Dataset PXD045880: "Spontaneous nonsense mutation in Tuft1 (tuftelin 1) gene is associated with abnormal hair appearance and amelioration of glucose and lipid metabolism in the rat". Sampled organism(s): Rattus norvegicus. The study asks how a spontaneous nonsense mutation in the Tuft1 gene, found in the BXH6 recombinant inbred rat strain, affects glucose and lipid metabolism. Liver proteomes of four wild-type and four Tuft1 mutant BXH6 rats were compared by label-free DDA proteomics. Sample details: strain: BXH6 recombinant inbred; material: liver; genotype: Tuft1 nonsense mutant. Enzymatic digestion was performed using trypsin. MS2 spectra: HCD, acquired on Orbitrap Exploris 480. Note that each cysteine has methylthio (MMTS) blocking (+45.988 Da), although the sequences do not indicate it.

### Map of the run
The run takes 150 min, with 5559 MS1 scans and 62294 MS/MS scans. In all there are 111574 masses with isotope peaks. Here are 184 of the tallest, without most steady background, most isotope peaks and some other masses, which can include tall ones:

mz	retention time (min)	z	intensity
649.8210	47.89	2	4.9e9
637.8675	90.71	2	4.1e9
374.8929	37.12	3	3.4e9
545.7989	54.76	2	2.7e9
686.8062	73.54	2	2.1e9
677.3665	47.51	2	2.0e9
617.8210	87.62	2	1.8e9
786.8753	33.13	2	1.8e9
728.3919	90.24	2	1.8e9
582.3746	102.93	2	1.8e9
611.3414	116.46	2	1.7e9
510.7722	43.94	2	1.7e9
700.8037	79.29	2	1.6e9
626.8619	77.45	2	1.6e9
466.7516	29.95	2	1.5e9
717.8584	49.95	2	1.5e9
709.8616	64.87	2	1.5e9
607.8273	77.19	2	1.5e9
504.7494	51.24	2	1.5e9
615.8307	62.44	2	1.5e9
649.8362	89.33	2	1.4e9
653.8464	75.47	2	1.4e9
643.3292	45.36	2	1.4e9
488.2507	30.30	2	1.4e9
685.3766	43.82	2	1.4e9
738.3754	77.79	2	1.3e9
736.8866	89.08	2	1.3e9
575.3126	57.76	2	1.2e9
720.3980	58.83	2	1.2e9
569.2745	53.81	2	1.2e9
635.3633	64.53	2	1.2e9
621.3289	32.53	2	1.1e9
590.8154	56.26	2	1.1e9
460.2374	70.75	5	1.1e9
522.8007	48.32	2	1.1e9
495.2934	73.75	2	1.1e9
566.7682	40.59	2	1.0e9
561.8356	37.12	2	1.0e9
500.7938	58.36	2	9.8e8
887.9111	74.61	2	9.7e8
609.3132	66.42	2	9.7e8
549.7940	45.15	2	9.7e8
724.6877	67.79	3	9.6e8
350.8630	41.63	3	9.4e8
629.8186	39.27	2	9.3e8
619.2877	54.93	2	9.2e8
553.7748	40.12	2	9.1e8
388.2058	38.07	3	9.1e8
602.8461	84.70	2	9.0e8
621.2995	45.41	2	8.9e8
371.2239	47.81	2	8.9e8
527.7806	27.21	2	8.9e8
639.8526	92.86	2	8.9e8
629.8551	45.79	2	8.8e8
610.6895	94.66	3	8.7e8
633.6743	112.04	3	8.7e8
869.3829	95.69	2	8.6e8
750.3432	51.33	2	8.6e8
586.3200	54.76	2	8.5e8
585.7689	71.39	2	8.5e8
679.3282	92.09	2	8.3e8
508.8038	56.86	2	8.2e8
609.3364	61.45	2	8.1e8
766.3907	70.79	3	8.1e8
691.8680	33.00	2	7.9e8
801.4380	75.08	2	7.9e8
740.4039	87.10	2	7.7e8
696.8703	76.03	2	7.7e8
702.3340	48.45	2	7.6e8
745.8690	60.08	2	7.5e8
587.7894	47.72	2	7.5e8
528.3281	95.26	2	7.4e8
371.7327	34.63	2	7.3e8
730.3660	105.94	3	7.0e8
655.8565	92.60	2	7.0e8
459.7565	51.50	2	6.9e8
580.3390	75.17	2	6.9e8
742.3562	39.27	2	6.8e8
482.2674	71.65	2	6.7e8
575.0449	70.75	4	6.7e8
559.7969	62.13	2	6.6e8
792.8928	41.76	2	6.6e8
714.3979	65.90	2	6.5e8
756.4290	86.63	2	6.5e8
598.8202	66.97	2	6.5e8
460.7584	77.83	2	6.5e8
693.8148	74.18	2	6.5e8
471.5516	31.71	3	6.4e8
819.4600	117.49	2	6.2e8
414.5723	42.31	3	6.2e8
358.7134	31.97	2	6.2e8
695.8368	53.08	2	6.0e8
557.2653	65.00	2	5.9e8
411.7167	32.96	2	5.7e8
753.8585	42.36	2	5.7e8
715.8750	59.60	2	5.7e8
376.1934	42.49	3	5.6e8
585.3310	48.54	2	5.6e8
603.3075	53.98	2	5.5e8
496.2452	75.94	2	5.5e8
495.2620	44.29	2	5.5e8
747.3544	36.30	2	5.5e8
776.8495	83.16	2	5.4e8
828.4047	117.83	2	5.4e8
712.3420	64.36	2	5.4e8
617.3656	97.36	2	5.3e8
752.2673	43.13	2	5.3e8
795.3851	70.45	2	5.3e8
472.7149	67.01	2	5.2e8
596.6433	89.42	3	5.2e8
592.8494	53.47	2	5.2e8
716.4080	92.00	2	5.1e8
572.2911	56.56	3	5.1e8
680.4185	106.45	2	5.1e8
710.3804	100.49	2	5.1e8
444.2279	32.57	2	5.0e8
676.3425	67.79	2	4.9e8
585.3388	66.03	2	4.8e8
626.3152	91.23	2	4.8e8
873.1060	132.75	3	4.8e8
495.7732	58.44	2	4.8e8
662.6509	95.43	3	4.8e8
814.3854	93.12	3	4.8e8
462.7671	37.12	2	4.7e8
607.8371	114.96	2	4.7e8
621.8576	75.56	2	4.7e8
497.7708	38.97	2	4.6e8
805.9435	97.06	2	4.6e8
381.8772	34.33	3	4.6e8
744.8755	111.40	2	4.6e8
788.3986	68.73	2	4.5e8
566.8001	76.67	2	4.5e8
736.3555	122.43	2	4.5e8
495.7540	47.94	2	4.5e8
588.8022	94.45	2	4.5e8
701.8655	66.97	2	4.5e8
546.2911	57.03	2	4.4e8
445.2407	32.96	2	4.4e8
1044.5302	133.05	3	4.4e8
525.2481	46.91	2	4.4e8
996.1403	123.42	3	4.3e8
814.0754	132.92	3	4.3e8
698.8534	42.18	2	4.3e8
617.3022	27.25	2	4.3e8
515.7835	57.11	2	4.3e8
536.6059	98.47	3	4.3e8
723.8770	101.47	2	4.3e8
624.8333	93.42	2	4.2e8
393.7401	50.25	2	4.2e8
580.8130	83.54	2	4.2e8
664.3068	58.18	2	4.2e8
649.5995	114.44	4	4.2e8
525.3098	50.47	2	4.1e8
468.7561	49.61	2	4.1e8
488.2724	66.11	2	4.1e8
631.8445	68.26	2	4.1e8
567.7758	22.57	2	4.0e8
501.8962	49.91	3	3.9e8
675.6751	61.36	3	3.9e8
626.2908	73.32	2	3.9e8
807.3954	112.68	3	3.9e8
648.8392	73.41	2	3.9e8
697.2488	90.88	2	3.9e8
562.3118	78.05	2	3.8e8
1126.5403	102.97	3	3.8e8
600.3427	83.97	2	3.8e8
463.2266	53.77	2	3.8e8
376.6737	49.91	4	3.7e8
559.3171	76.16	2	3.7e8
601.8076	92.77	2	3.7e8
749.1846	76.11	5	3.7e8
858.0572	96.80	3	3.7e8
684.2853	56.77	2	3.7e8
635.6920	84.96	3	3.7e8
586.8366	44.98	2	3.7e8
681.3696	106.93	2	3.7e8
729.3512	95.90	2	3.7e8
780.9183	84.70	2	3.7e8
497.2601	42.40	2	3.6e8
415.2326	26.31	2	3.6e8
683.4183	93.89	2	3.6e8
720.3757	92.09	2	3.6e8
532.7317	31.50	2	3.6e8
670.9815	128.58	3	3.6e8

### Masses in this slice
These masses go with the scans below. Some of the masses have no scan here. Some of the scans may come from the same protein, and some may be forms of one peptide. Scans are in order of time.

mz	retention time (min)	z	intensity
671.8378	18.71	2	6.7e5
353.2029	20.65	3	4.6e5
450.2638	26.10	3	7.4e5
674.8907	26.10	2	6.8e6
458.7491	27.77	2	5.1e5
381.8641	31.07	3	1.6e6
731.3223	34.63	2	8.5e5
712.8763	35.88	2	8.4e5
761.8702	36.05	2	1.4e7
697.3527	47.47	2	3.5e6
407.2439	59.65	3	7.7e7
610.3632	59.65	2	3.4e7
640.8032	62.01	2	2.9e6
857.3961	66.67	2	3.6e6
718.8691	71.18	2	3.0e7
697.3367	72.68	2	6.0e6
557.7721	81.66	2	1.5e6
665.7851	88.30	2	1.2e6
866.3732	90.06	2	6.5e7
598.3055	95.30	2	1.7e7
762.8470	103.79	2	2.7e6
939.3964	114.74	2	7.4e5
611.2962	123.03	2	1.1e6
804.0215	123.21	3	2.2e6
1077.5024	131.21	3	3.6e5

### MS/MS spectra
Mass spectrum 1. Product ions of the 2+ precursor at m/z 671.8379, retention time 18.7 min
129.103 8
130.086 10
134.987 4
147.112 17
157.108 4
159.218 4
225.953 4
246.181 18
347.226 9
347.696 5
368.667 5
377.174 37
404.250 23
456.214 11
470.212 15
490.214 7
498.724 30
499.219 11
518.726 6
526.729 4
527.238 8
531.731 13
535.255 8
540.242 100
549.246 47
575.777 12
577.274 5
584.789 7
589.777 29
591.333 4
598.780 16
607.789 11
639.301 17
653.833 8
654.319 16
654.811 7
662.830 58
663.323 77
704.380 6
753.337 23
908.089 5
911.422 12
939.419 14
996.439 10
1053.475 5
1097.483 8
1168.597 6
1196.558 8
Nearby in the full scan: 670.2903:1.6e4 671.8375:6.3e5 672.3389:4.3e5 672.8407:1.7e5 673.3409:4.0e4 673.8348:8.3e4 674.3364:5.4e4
Fragment ions:
  147.112 y1 +K
  246.181 y2 +V
  347.226 y3 +T
  404.250 y4 +G
  704.380 y6 +NW
  639.301 b7
  753.337 b8 +N
  377.174 b8^2
  939.419 b9 +W
  470.212 b9^2
  996.439 b10 +G
  498.724 b10^2
  1097.483 b11 +T
  549.246 b11^2
  1196.558 b12 +V
  598.780 b12^2
  129.103 y1-H2O
  130.086 y1-NH3
  490.214 b10-NH3^2
  540.242 b11-H2O^2
  589.777 b12-H2O^2
  911.422 a9
  662.830 precursor-H2O^2
  663.323 precursor-NH3^2
Putative peptide: RGGSGSHNWGTVK
Match probability: 0.99

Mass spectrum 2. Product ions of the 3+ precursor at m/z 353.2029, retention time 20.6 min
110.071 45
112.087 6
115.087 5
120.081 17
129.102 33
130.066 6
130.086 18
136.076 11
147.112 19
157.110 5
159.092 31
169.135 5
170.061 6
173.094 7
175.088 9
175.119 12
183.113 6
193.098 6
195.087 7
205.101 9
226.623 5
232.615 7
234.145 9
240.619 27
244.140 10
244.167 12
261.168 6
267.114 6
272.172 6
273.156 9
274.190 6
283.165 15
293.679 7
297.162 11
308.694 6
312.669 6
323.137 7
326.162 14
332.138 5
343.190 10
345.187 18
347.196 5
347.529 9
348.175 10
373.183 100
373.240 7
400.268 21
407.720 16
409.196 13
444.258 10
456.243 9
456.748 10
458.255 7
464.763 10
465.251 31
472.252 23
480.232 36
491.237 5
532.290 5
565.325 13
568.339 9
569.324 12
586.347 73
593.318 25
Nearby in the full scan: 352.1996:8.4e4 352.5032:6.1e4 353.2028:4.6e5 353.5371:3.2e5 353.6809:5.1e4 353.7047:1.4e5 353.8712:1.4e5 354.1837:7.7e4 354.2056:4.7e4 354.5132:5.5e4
Fragment ions:
  147.112 y1 +K
  244.167 y2 +P
  400.268 y3 +R
  586.347 y4 +W
  293.679 y4^2
  244.140 b2 +RS
  373.183 b3 +E
  472.252 b4 +V
  407.720 b6^2 +WR
  456.243 b7^2 +P
  129.102 y1-H2O
  130.086 y1-NH3
  568.339 y4-H2O
  569.324 y4-NH3
  345.187 a3
  444.258 a4
  347.196 precursor-H2O^3
  347.529 precursor-NH3^3
  343.190 int WR
  112.087 R-NH3 immonium
  159.092 W immonium
  456.748 b7^2 iso1
Putative peptide: RSEVWRPK
Match probability: 0.99

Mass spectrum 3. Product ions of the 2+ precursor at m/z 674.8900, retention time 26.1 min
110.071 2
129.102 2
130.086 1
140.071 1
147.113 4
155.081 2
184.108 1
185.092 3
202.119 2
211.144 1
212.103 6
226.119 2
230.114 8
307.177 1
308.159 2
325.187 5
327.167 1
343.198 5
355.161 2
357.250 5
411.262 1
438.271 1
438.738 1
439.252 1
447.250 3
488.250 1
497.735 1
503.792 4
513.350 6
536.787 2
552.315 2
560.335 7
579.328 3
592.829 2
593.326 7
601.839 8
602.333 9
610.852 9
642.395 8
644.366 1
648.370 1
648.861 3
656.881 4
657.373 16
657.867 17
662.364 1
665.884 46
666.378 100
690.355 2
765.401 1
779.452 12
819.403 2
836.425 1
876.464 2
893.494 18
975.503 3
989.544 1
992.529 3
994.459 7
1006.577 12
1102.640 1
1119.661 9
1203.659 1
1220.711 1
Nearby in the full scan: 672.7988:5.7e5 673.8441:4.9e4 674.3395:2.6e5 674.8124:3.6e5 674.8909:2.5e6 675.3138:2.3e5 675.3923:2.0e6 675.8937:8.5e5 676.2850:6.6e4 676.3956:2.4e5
Fragment ions:
  147.113 y1 +K
  357.250 y3 +PI
  513.350 y4 +R
  642.395 y5 +E
  779.452 y6 +H
  893.494 y7 +N
  447.250 y7^2
  1006.577 y8 +L
  503.792 y8^2
  1119.661 y9 +L
  560.335 y9^2
  1220.711 y10 +T
  230.114 b2 +QT
  343.198 b3 +L
  836.425 b7
  992.529 b8 +R
  601.839 b10^2 +PI
  129.102 y1-H2O
  130.086 y1-NH3
  876.464 y7-NH3
  438.738 y7-NH3^2
  989.544 y8-NH3
  1102.640 y9-NH3
  212.103 b2-H2O
  325.187 b3-H2O
  438.271 b4-H2O
  439.252 b4-NH3
  552.315 b5-H2O
  690.355 b6-NH3
  819.403 b7-NH3
  975.503 b8-NH3
  488.250 b8-NH3^2
  592.829 b10-H2O^2
  593.326 b10-NH3^2
  202.119 a2
  665.884 precursor-H2O^2
  666.378 precursor-NH3^2
  211.144 int PI
  110.071 H immonium
Putative peptide: QTLLNHERPIK
Match probability: 0.99

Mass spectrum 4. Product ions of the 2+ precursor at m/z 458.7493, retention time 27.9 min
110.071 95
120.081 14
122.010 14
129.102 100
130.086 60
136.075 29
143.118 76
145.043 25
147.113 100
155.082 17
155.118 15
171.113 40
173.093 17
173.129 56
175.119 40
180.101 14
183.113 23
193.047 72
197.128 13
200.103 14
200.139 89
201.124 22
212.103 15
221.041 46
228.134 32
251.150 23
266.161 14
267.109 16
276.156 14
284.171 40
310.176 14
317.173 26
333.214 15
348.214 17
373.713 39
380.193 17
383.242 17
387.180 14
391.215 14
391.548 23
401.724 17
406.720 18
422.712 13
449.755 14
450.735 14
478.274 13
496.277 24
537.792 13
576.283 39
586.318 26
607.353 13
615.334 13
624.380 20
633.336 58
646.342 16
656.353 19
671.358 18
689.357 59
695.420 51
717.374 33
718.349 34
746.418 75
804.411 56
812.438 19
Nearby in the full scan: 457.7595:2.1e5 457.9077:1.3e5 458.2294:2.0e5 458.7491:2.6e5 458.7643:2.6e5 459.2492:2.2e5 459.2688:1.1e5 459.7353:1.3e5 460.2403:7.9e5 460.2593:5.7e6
Fragment ions:
  147.113 y1 +K
  310.176 y2 +Y
  576.283 y4 +HE
  689.357 y5 +L
  401.724 y6^2 +L
  228.134 b2 +NL
  478.274 b4 +LH
  129.102 y1-H2O
  130.086 y1-NH3
  671.358 y5-H2O
  200.139 a2
  380.193 int LHE
  110.071 H immonium
  136.075 Y immonium
Putative peptide: NLLHEYK
Match probability: 0.99

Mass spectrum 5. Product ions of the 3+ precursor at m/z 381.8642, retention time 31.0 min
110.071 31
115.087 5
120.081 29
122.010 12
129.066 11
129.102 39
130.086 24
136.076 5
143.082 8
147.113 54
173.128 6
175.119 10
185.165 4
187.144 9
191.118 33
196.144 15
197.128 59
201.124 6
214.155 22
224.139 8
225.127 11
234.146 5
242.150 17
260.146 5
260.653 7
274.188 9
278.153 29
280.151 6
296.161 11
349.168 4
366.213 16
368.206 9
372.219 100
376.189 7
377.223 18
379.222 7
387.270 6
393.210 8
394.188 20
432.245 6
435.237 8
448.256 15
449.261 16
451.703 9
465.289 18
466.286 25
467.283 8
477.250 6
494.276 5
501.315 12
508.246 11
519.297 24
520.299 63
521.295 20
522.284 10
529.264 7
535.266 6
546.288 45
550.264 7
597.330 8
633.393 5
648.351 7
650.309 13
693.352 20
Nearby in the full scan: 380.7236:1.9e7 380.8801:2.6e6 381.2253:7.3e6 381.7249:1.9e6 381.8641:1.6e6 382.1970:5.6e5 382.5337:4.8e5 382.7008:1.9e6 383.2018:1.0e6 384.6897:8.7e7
Fragment ions:
  175.119 y1 +R
  274.188 y2 +V
  387.270 y3 +I
  501.315 y4 +N
  650.309 y5 +C
  394.188 y6^2 +H
  451.703 y7^2 +D
  508.246 y8^2 +L
  494.276 b4
  477.250 b4-NH3
  376.189 precursor-NH3^3
  110.071 H immonium
Putative peptide: KLDHCNIVR
Match probability: 0.90

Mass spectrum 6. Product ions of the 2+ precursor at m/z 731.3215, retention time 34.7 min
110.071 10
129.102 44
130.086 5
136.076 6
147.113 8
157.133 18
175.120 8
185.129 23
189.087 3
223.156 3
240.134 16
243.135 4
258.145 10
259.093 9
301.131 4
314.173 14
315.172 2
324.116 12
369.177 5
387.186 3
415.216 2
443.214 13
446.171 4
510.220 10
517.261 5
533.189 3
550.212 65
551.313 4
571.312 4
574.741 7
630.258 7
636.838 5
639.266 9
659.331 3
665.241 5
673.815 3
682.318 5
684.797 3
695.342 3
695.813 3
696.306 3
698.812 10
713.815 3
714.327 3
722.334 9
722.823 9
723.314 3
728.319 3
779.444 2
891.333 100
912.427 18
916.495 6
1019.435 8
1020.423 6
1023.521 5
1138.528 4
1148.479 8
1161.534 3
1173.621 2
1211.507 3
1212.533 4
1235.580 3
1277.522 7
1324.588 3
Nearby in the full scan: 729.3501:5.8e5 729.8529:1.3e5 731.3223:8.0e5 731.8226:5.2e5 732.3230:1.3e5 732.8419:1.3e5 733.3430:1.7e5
Fragment ions:
  175.120 y1 +R
  324.116 y2 +C
  550.212 y4 +PE
  665.241 y5 +D
  891.333 y7 +PE
  446.171 y7^2
  1019.435 y8 +K
  510.220 y8^2
  1148.479 y9 +E
  574.741 y9^2
  1277.522 y10 +E
  639.266 y10^2
  695.813 y11^2 +L
  185.129 b2 +AL
  314.173 b3 +E
  443.214 b4 +E
  571.312 b5 +K
  912.427 b8 +PED
  1138.528 b10 +PE
  533.189 y4-NH3
  630.258 y10-H2O^2
  157.133 a2
  240.134 int EK-H2O
  243.135 int LE
  258.145 int EK
  259.093 int EE
  369.177 int EEK-H2O
  387.186 int EEK
Putative peptide: ALEEKPEDPECR
Match probability: 0.99

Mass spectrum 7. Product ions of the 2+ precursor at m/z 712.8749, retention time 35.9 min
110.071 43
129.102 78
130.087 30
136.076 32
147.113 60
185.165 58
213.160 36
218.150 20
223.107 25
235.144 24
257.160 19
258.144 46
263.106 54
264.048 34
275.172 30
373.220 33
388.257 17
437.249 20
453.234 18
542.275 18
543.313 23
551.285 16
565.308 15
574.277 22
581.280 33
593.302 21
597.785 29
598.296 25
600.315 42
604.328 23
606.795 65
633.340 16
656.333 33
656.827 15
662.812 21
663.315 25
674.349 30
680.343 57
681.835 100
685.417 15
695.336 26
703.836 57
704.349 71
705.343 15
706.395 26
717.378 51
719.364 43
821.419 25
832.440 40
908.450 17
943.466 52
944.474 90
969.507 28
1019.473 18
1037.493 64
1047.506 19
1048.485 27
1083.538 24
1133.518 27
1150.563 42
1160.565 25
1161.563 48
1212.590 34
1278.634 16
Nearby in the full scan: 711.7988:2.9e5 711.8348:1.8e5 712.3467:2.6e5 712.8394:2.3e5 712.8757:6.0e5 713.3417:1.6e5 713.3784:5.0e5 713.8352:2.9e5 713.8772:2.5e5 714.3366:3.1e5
Fragment ions:
  147.113 y1 +K
  275.172 y2 +Q
  388.257 y3 +I
  604.328 y5 +SE
  719.364 y6 +D
  832.440 y7 +L
  969.507 y8 +H
  1083.538 y9 +N
  542.275 y9^2
  1212.590 y10 +E
  606.795 y10^2
  656.333 y11^2 +V
  213.160 b2 +LV
  593.302 b5 +ENH
  706.395 b6 +L
  821.419 b7 +D
  908.450 b8 +S
  1037.493 b9 +E
  1150.563 b10 +I
  1278.634 b11 +Q
  129.102 y1-H2O
  130.087 y1-NH3
  257.160 y2-H2O
  258.144 y2-NH3
  597.785 y10-H2O^2
  1019.473 b9-H2O
  185.165 a2
  565.308 a5
  704.349 precursor-NH3^2
  110.071 H immonium
Putative peptide: LVENHLDSEIQK
Match probability: 0.99

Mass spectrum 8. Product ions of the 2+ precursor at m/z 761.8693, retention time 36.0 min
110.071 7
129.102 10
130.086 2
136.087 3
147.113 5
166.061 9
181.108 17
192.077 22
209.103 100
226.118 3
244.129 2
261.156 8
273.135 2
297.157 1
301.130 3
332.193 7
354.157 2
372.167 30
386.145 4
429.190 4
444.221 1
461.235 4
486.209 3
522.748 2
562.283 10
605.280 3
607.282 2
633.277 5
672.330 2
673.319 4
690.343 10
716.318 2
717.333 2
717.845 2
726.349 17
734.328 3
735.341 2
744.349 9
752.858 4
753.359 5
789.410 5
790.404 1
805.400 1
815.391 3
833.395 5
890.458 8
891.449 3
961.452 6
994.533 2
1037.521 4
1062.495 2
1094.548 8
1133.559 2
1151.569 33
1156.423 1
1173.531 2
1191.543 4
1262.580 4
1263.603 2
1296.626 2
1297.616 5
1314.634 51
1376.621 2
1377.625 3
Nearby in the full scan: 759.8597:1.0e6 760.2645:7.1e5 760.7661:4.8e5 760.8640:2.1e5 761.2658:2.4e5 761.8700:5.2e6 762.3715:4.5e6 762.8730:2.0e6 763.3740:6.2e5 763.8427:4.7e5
Fragment ions:
  147.113 y1 +K
  261.156 y2 +N
  332.193 y3 +A
  461.235 y4 +E
  562.283 y5 +T
  690.343 y6 +Q
  789.410 y7 +V
  890.458 y8 +T
  1037.521 y9 +F
  1094.548 y10 +G
  1151.569 y11 +G
  1314.634 y12 +Y
  726.349 y13^2 +H
  209.103 b2 +AH
  372.167 b3 +Y
  429.190 b4 +G
  486.209 b5 +G
  633.277 b6 +F
  734.328 b7 +T
  833.395 b8 +V
  961.452 b9 +Q
  1062.495 b10 +T
  1191.543 b11 +E
  1262.580 b12 +A
  1376.621 b13 +N
  129.102 y1-H2O
  130.086 y1-NH3
  244.129 y2-NH3
  672.330 y6-H2O
  673.319 y6-NH3
  1133.559 y11-H2O
  1296.626 y12-H2O
  1297.616 y12-NH3
  354.157 b3-H2O
  716.318 b7-H2O
  815.391 b8-H2O
  522.748 b10-H2O^2
  1173.531 b11-H2O
  181.108 a2
  605.280 a6
  805.400 a8
  752.858 precursor-H2O^2
  753.359 precursor-NH3^2
  273.135 int HY-CO
  301.130 int HY
  110.071 H immonium
Putative peptide: AHYGGFTVQTEANK
Match probability: 0.99

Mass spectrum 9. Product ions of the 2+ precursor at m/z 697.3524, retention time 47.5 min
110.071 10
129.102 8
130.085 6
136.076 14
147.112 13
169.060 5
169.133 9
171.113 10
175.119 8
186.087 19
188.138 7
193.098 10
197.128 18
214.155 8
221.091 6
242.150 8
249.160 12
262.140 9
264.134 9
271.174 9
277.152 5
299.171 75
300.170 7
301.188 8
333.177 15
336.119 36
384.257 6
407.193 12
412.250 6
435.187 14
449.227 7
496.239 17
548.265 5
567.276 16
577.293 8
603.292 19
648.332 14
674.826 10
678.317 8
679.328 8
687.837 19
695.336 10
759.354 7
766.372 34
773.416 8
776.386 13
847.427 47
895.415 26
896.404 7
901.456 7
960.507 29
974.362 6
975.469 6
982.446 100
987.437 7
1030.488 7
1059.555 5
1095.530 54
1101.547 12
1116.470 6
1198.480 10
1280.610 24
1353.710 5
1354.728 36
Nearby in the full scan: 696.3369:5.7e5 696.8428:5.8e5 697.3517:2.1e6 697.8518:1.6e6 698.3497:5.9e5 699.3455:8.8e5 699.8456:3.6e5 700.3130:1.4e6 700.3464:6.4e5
Fragment ions:
  147.112 y1 +K
  262.140 y2 +D
  333.177 y3 +A
  496.239 y4 +Y
  567.276 y5 +A
  695.336 y6 +Q
  766.372 y7 +A
  895.415 y8 +E
  982.446 y9 +S
  1095.530 y10 +L
  548.265 y10^2
  1280.610 y12 +GQ
  171.113 b2 +IG
  299.171 b3 +Q
  129.102 y1-H2O
  130.085 y1-NH3
  603.292 y11-H2O^2
  271.174 a3
  186.087 int GQ
  214.155 int QL-CO
  242.150 int QL
  136.076 Y immonium
Putative peptide: IGQLSEAQAYADK
Match probability: 0.99
Looks chimeric with: GYDVIAQAQSGTGK, 2+, precursor 697.85. Ions: b2 221.091, b3 336.119, b4 435.187, y6 577.293, y7 648.332, y8 776.386, y9 847.427, y10 960.507

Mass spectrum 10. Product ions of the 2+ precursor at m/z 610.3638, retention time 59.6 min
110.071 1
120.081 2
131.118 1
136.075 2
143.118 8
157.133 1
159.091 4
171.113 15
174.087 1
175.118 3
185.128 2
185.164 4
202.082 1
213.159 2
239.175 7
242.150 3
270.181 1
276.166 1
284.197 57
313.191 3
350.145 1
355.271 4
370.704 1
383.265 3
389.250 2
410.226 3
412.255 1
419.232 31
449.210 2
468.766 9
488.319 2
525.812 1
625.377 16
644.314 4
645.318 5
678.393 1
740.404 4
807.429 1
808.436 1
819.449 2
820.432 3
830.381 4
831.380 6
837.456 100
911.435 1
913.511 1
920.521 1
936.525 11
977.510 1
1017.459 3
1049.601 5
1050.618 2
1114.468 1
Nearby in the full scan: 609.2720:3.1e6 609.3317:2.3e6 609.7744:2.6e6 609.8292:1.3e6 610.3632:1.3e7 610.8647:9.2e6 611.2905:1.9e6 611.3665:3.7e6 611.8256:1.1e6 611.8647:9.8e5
Fragment ions:
  175.118 y1 +R
  276.166 y2 +T
  389.250 y3 +I
  488.319 y4 +V
  625.377 y5 +H
  313.191 y5^2
  740.404 y6 +D
  370.704 y6^2
  837.456 y7 +P
  419.232 y7^2
  936.525 y8 +V
  468.766 y8^2
  1049.601 y9 +L
  171.113 b2 +GL
  284.197 b3 +L
  383.265 b4 +V
  819.449 y7-H2O
  820.432 y7-NH3
  410.226 y7-H2O^2
  143.118 a2
  355.271 a4
  185.164 int LV-CO
  213.159 int LV
  350.145 int PDH
  110.071 H immonium
Putative peptide: GLLVPDHVITR
Match probability: 0.99

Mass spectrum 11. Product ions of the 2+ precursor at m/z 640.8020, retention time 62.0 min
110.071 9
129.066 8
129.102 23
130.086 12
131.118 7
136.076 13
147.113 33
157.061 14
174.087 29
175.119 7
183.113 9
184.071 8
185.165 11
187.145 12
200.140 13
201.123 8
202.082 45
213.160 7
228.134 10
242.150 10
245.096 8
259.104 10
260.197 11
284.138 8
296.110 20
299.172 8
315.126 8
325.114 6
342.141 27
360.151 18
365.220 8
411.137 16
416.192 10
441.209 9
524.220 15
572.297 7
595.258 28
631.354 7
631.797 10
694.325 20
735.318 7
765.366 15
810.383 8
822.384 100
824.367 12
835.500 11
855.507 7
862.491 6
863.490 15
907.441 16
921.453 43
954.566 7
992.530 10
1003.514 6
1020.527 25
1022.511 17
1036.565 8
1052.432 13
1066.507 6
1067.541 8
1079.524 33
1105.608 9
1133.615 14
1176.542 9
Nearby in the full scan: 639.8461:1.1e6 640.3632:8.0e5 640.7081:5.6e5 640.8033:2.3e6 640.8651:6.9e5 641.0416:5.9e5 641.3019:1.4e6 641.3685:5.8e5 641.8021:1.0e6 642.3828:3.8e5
Fragment ions:
  147.113 y1 +K
  296.110 y2 +C
  411.137 y3 +D
  524.220 y4 +L
  595.258 y5 +A
  694.325 y6 +V
  765.366 y7 +A
  822.384 y8 +G
  921.453 y9 +V
  1079.524 y11 +GT
  202.082 b2 +NS
  259.104 b3 +G
  360.151 b4 +T
  129.102 y1-H2O
  130.086 y1-NH3
  184.071 b2-H2O
  342.141 b4-H2O
  441.209 b5-H2O
  174.087 a2
  631.797 precursor-H2O^2
  129.066 int GA
  183.113 int TV-H2O
  201.123 int TV
  228.134 int VGA
  242.150 int AVA
  299.172 int GAVA
Putative peptide: NSGTVGAVALDCK
Match probability: 0.99

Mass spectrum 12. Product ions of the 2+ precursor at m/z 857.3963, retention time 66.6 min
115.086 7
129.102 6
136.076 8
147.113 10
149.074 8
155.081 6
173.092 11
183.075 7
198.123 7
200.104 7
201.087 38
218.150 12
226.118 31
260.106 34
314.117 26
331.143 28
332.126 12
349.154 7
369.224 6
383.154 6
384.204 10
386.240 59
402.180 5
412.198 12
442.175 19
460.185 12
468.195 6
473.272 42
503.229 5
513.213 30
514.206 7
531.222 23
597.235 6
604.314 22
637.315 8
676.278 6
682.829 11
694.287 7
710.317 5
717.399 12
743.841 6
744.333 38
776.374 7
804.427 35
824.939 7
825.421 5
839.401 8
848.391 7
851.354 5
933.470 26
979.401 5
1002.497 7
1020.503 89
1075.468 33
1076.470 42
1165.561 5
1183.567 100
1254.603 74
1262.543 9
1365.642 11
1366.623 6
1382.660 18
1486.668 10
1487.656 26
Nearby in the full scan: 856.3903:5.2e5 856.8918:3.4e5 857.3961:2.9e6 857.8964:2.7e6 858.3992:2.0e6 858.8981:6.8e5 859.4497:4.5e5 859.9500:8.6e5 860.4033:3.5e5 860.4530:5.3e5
Fragment ions:
  147.113 y1 +K
  218.150 y2 +A
  386.240 y4 +PA
  473.272 y5 +S
  604.314 y6 +M
  717.399 y7 +L
  804.427 y8 +S
  933.470 y9 +E
  1020.503 y10 +S
  1183.567 y11 +Y
  1254.603 y12 +A
  1382.660 y13 +Q
  201.087 b2 +EA
  332.126 b3 +M
  460.185 b4 +Q
  531.222 b5 +A
  694.287 b6 +Y
  129.102 y1-H2O
  1002.497 y10-H2O
  1165.561 y11-H2O
  1365.642 y13-NH3
  682.829 y13-H2O^2
  183.075 b2-H2O
  314.117 b3-H2O
  442.175 b4-H2O
  513.213 b5-H2O
  676.278 b6-H2O
  173.092 a2
  503.229 a5
  848.391 precursor-H2O^2
  200.104 int QA
  260.106 int MQ
  331.143 int AMQ
  402.180 int AMQA
  136.076 Y immonium
Putative peptide: EAMQAYSESLMSPAAK
Match probability: 0.99

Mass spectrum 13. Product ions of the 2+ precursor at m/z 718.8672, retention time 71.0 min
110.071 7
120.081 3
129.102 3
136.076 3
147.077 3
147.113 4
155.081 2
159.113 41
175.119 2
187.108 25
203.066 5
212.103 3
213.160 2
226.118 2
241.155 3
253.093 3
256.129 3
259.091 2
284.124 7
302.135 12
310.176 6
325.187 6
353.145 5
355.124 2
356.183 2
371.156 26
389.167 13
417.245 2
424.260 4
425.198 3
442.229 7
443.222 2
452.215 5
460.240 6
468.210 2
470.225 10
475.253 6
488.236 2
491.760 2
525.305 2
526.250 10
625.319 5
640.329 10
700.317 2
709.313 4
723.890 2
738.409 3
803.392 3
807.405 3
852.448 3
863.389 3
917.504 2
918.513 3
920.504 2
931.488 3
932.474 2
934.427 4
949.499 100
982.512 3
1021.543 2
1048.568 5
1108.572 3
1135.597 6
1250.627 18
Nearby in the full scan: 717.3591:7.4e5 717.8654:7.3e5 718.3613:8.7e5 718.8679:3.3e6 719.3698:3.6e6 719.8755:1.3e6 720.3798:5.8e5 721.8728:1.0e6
Fragment ions:
  147.113 y1 +K
  310.176 y2 +Y
  526.250 y4 +TD
  625.319 y5 +V
  738.409 y6 +L
  852.448 y7 +N
  949.499 y8 +P
  475.253 y8^2
  1048.568 y9 +V
  1135.597 y10 +S
  1250.627 y11 +D
  187.108 b2 +SV
  302.135 b3 +D
  389.167 b4 +S
  488.236 b5 +V
  129.102 y1-H2O
  931.488 y8-H2O
  932.474 y8-NH3
  284.124 b3-H2O
  371.156 b4-H2O
  470.225 b5-H2O
  159.113 a2
  460.240 a5
  203.066 int DS
  212.103 int PN
  213.160 int LV
  325.187 int PNL
  525.305 int PNLVT
  640.329 int PNLVTD
  136.076 Y immonium
Putative peptide: SVDSVPNLVTDYK
Match probability: 0.99

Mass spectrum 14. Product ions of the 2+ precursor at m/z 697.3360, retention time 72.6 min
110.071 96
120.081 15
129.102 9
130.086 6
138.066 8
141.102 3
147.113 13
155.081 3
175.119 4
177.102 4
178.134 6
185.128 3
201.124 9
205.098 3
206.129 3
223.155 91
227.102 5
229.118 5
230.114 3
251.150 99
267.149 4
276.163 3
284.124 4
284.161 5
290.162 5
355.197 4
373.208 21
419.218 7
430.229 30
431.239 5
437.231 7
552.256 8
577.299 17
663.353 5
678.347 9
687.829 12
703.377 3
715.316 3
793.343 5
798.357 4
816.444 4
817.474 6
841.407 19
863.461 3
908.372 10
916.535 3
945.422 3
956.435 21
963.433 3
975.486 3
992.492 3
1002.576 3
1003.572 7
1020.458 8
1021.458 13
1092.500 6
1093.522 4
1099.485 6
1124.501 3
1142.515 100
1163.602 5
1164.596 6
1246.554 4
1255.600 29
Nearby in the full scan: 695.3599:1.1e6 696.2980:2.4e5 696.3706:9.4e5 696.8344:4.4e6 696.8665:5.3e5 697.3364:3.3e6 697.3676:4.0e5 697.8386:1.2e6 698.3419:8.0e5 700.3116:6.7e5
Fragment ions:
  147.113 y1 +K
  373.208 y3 +PE
  430.229 y4 +G
  577.299 y5 +F
  678.347 y6 +T
  841.407 y7 +Y
  956.435 y8 +D
  1142.515 y9 +W
  1255.600 y10 +L
  251.150 b2 +HL
  437.231 b3 +W
  552.256 b4 +D
  715.316 b5 +Y
  963.433 b7 +TF
  1020.458 b8 +G
  1246.554 b10 +PE
  129.102 y1-H2O
  130.086 y1-NH3
  355.197 y3-H2O
  1124.501 y9-H2O
  419.218 b3-H2O
  798.357 b6-H2O
  945.422 b7-H2O
  223.155 a2
  687.829 precursor-H2O^2
  155.081 int GP
  177.102 int FG-CO
  205.098 int FG
  227.102 int PE
  284.124 int GPE
  110.071 H immonium
  120.081 F immonium
  1021.458 b8 iso1
Putative peptide: HLWDYTFGPEK selected as M+1
Match probability: 0.90

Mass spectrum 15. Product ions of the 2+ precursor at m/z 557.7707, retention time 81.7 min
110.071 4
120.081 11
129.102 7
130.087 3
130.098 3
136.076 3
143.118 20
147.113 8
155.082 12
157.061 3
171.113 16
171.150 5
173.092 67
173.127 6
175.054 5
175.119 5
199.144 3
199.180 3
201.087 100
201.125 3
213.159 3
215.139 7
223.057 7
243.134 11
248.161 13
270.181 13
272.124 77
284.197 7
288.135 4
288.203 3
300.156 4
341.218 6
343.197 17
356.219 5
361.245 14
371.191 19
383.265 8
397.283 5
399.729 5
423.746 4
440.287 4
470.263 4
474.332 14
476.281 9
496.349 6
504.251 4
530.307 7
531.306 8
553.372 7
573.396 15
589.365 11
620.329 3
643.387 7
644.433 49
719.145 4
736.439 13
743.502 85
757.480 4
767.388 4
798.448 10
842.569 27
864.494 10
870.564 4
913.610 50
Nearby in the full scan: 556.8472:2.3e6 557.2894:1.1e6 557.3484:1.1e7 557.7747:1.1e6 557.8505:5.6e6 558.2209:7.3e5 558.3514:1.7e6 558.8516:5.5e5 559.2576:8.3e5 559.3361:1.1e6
Fragment ions:
  175.119 y1 +R
  476.281 y4 +SIT
  589.365 y5 +L
  736.439 y6 +F
  864.494 y7 +Q
  423.746 y7-H2O^2
  223.057 a2
  120.081 F immonium
Putative peptide: TCQFLSITR
Match probability: 0.90

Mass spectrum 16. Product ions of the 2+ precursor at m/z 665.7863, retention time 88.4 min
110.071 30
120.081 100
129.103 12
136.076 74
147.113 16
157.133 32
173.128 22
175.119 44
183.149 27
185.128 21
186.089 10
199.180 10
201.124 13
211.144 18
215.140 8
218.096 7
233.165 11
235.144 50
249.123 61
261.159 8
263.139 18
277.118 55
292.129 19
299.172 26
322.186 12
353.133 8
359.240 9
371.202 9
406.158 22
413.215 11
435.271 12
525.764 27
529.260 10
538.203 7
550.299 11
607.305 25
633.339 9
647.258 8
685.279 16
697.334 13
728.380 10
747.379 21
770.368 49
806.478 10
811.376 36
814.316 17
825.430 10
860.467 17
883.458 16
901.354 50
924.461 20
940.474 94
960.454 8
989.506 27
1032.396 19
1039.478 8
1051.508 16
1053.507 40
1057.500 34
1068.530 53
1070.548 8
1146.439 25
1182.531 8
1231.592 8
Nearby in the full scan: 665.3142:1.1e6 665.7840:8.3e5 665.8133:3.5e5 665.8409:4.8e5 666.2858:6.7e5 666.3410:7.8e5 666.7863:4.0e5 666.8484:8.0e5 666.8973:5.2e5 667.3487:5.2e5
Fragment ions:
  175.119 y1 +R
  685.279 y5
  814.316 y6 +E
  901.354 y7 +S
  1032.396 y8 +M
  1146.439 y9 +N
  185.128 b2 +AL
  299.172 b3 +N
  157.133 a2
  120.081 F immonium
Putative peptide: ALNMSEFVCDR
Match probability: 0.99
Looks chimeric with: FEELNM[+15.9949]DLFR, 2+, precursor 665.31. Ions: b2 277.118, y2 322.186, b3 406.158, y3 435.271, y4 550.299, y5 697.334, y6 811.376, y7 924.461, y8 1053.507

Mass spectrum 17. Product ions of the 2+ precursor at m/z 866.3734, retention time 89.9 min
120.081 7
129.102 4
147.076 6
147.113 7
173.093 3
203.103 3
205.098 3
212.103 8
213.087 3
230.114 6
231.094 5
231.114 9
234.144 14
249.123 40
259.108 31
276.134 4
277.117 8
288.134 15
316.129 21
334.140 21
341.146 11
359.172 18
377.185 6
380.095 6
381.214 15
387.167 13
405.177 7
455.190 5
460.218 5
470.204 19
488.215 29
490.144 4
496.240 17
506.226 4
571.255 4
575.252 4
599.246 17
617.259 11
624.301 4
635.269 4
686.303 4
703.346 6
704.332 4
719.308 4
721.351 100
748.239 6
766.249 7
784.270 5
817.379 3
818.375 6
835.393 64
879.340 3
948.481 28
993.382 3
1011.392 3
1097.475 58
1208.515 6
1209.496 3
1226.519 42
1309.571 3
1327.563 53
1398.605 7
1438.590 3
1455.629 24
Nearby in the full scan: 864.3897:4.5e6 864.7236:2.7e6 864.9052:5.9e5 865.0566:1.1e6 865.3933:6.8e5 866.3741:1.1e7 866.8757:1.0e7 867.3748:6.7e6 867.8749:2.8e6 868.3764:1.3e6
Fragment ions:
  147.113 y1 +K
  234.144 y2 +S
  381.214 y3 +F
  496.240 y4 +D
  624.301 y5 +Q
  721.351 y6 +P
  835.393 y7 +N
  948.481 y8 +I
  1097.475 y9 +C
  1226.519 y10 +E
  1327.563 y11 +T
  1398.605 y12 +A
  1455.629 y13 +G
  277.117 b2 +EF
  334.140 b3 +G
  405.177 b4 +A
  506.226 b5 +T
  635.269 b6 +E
  784.270 b7 +C
  1011.392 b9 +IN
  129.102 y1-H2O
  703.346 y6-H2O
  704.332 y6-NH3
  817.379 y7-H2O
  818.375 y7-NH3
  1208.515 y10-H2O
  1209.496 y10-NH3
  1309.571 y11-H2O
  1438.590 y13-NH3
  719.308 y13-H2O^2
  259.108 b2-H2O
  316.129 b3-H2O
  387.167 b4-H2O
  488.215 b5-H2O
  617.259 b6-H2O
  766.249 b7-H2O
  879.340 b8-H2O
  993.382 b9-H2O
  249.123 a2
  377.185 a4
  173.093 int AT
  205.098 int FG
  212.103 int NP
  230.114 int GAT
  276.134 int FGA
  341.146 int PQD
  380.095 int TEC
  455.190 int NPQD
  120.081 F immonium
Putative peptide: EFGATECINPQDFSK
Match probability: 0.99

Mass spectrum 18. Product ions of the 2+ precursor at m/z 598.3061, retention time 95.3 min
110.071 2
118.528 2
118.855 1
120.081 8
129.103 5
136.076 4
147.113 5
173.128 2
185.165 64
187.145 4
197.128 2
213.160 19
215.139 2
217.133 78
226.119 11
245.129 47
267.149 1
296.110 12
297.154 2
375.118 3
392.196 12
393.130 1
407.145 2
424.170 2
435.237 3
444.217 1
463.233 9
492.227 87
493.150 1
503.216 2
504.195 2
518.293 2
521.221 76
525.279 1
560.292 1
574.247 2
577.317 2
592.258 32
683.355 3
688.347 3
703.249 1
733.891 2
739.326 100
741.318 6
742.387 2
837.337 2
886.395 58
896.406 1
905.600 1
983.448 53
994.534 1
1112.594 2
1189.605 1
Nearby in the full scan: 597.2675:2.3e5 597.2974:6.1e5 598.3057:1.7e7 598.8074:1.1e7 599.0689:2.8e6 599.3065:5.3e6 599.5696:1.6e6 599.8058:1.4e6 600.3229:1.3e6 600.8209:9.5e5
Fragment ions:
  147.113 y1 +K
  296.110 y2 +C
  424.170 y3 +Q
  521.221 y4 +P
  592.258 y5 +A
  739.326 y6 +F
  886.395 y7 +F
  983.448 y8 +P
  492.227 y8^2
  213.160 b2 +VI
  129.103 y1-H2O
  407.145 y3-NH3
  504.195 y4-NH3
  185.165 a2
  217.133 int PF-CO
  226.119 int PQ
  245.129 int PF
  297.154 int APQ
  375.118 int PQC
  392.196 int PFF
  463.233 int PFFA
  688.347 int PFFAPQ
  120.081 F immonium
Putative peptide: VIPFFAPQCK
Match probability: 0.99

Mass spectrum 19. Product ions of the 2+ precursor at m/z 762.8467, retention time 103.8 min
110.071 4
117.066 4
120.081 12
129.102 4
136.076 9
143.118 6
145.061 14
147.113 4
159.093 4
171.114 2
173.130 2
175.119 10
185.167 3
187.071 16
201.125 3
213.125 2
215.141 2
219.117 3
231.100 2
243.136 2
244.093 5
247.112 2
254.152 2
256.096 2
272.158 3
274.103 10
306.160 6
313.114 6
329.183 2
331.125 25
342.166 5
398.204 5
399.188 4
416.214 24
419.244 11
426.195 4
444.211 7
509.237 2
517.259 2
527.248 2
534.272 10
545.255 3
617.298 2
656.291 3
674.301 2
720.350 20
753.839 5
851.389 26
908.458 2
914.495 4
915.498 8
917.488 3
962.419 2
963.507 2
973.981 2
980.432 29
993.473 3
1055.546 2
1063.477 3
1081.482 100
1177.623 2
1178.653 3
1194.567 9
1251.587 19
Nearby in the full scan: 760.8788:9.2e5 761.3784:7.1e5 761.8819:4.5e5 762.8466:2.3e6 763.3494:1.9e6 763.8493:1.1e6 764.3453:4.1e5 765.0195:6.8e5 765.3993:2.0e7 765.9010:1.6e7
Fragment ions:
  175.119 y1 +R
  306.160 y2 +M
  419.244 y3 +I
  534.272 y4 +D
  720.350 y5 +W
  851.389 y6 +M
  426.195 y6^2
  980.432 y7 +E
  1081.482 y8 +T
  1194.567 y9 +I
  1251.587 y10 +G
  145.061 b2 +SG
  274.103 b3 +E
  331.125 b4 +G
  444.211 b5 +I
  545.255 b6 +T
  674.301 b7 +E
  962.419 y7-H2O
  1063.477 y8-H2O
  256.096 b3-H2O
  313.114 b4-H2O
  527.248 b6-H2O
  656.291 b7-H2O
  117.066 a2
  416.214 a5
  517.259 a6
  753.839 precursor-H2O^2
  143.118 int GI-CO
  171.114 int GI
  187.071 int GE
  215.141 int IT
  231.100 int TE
  244.093 int GEG
  254.152 int GIT-H2O
  272.158 int GIT
  159.093 W immonium
Putative peptide: SGEGITEMWDIMR
Match probability: 0.99

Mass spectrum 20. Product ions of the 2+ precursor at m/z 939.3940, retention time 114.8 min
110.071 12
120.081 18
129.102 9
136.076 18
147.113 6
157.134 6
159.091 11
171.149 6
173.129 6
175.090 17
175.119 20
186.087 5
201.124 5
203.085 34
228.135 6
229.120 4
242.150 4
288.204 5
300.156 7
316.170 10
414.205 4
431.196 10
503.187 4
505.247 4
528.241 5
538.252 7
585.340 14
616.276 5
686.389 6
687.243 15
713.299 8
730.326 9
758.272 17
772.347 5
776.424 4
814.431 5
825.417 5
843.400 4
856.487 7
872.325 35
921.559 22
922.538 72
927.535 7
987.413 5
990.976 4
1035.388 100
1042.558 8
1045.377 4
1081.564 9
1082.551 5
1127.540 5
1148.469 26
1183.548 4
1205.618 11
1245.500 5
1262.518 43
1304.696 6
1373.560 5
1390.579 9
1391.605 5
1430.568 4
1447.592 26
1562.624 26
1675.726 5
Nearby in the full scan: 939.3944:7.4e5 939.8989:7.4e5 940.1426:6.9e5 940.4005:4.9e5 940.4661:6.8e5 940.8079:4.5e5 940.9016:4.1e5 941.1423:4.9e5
Fragment ions:
  175.119 y1 +R
  288.204 y2 +L
  538.252 y4 +CT
  687.243 y5 +C
  758.272 y6 +A
  872.325 y7 +N
  1035.388 y8 +Y
  1148.469 y9 +I
  1262.518 y10 +N
  1390.579 y11 +Q
  1447.592 y12 +G
  1562.624 y13 +D
  1675.726 y14 +L
  203.085 b2 +MA
  316.170 b3 +L
  431.196 b4 +D
  616.276 b6 +GQ
  730.326 b7 +N
  843.400 b8 +I
  1245.500 y10-NH3
  1373.560 y11-NH3
  1430.568 y12-NH3
  713.299 b7-NH3
  175.090 a2
  186.087 int GQ
  201.124 int LD-CO
  228.135 int NI
  229.120 int LD
  300.156 int ALD
  136.076 Y immonium
Putative peptide: MALDGQNIYNACCTLR
Match probability: 0.99

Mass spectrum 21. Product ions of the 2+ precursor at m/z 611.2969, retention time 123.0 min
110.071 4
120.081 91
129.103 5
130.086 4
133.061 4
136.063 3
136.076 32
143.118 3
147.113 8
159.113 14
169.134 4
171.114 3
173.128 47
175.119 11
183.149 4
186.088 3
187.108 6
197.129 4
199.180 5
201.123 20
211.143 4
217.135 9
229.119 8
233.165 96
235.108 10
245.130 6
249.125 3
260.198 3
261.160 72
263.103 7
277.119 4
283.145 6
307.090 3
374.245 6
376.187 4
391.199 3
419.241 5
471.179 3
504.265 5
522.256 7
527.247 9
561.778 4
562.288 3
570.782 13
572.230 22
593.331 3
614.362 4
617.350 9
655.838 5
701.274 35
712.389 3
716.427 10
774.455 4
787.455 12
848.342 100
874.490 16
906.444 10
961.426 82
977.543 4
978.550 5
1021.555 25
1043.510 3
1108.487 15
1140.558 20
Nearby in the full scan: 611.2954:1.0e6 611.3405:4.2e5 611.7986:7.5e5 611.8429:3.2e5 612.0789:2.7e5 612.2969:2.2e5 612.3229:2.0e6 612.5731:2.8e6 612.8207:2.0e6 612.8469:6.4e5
Fragment ions:
  175.119 y1 +R
  471.179 y3 +FC
  572.230 y4 +T
  701.274 y5 +E
  848.342 y6 +F
  961.426 y7 +I
  1108.487 y8 +F
  261.160 b2 +LF
  374.245 b3 +I
  307.090 y2-NH3
  233.165 a2
  249.125 int TF
  277.119 int FE
  120.081 F immonium
Putative peptide: LFIFETFCR
Match probability: 0.99

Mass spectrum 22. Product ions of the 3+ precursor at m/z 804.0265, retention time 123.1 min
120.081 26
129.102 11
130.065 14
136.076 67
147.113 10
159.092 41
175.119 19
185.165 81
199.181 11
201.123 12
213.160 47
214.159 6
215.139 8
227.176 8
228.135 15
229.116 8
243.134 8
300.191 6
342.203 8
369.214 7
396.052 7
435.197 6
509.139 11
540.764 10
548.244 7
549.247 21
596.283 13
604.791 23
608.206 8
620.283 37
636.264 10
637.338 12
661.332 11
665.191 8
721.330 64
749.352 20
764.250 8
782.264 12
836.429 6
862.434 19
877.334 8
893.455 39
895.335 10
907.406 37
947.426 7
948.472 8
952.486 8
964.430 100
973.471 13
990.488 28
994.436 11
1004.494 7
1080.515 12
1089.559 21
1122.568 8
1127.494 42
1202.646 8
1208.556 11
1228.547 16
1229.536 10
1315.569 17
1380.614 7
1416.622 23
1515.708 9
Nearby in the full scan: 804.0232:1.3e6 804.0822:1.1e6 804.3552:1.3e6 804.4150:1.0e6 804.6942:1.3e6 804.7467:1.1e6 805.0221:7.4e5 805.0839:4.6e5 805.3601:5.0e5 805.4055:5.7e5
Fragment ions:
  175.119 y1 +R
  435.197 y3 +ME
  549.247 y4 +N
  620.283 y5 +A
  721.330 y6 +T
  907.406 y7 +W
  964.430 y8 +G
  1127.494 y9 +Y
  1228.547 y10 +T
  1315.569 y11 +S
  1416.622 y12 +T
  1515.708 y13 +V
  213.160 b2 +LV
  300.191 b3 +S
  782.264 b7
  994.436 b9 +IV
  749.352 y13-H2O^2
  369.214 b4-H2O
  764.250 b7-H2O
  877.334 b8-H2O
  185.165 a2
  201.123 int VT
  396.052 int PCC
  509.139 int PCCI
  608.206 int PCCIV
  136.076 Y immonium
  159.092 W immonium
Putative peptide: LVSSPCCIVTSTYGWTANMER
Match probability: 0.90

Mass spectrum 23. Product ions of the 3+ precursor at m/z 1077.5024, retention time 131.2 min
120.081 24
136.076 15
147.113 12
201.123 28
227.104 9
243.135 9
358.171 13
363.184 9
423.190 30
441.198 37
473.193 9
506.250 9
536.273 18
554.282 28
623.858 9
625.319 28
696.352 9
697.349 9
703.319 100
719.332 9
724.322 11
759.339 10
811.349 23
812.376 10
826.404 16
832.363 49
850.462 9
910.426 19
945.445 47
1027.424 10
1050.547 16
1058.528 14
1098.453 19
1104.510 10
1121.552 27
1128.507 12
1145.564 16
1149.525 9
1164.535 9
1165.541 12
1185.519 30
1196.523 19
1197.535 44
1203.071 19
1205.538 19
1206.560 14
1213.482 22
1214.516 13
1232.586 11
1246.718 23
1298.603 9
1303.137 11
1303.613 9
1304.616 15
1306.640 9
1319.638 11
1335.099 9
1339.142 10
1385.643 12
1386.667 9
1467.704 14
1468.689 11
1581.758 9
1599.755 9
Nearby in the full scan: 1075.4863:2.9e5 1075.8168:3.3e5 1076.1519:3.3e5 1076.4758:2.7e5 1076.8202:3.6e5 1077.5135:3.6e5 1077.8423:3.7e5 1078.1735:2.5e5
Fragment ions:
  147.113 y1 +K
  506.250 y4 +TEE
  724.322 y6 +SM
  811.349 y7 +S
  910.426 y8 +V
  1128.507 y10 +SM
  1185.519 y11 +G
  1298.603 y12 +L
  1385.643 y13 +S
  473.193 b4
  719.332 b6 +FV
  1599.755 b15
  1581.758 b15-H2O
  201.123 a2
  120.081 F immonium
Putative peptide: DIEDFVQSSGEHGVVVFSLGSMVSSMTEEK
Match probability: 0.90

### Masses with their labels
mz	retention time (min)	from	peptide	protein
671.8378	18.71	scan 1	RGGSGSHNWGTVK	Serbp1
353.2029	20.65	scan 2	RSEVWRPK	Mmaa
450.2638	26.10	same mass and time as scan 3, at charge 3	QTLLNHERPIK	Fgb
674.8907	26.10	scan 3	QTLLNHERPIK	Fgb
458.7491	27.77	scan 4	NLLHEYK	Clmn
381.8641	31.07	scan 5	KLDHCNIVR	Gsk3a (or a close relative)
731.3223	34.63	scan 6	ALEEKPEDPECR	Ifit3
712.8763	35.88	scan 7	LVENHLDSEIQK	Txndc9
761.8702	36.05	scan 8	AHYGGFTVQTEANK	Fgb
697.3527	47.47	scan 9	IGQLSEAQAYADK	Ifit3
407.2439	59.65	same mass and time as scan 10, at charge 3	GLLVPDHVITR	Ak4
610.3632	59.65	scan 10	GLLVPDHVITR	Ak4
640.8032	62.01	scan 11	NSGTVGAVALDCK	Asrgl1
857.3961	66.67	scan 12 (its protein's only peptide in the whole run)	EAMQAYSESLMSPAAK	Scarb1 (rests on one peptide)
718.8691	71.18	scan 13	SVDSVPNLVTDYK	Adh4
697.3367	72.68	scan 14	HLWDYTFGPEK selected as M+1	-
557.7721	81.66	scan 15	TCQFLSITR	Rmnd1
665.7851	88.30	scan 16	ALNMSEFVCDR	Usp4
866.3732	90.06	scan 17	EFGATECINPQDFSK	a variant or close relative of Adh4
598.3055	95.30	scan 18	VIPFFAPQCK	Adh4
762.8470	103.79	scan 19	SGEGITEMWDIMR	Mmaa
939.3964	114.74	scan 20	MALDGQNIYNACCTLR	Ptbp3
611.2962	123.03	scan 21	LFIFETFCR	Eif3e
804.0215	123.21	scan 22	LVSSPCCIVTSTYGWTANMER	Hsp90ab1
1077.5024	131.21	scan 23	DIEDFVQSSGEHGVVVFSLGSMVSSMTEEK	Ugt2b37

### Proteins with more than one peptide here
- Scans 2 and 19: 2 peptides of Metabolism of cobalamin associated A (Mmaa, A0ABK0LT57). These scans cover residues 313-320 and 338-350 of its 425 residues.
- Scans 3 and 8: 2 peptides of Fibrinogen beta chain (Fgb, P14480). These scans cover residues 102-112 and 342-355 of its 479 residues.
- Scans 6 and 9: 2 peptides of Interferon-induced protein with tetratricopeptide repeats 3 (Ifit3, A0ABK0M1M6). These scans cover residues 161-173 and 216-227 of its 465 residues.
- Scans 13, 17 and 18: 3 peptides of All-trans-retinol dehydrogenase [NAD(+)] ADH4 (Adh4, Q64563) or of its close relatives.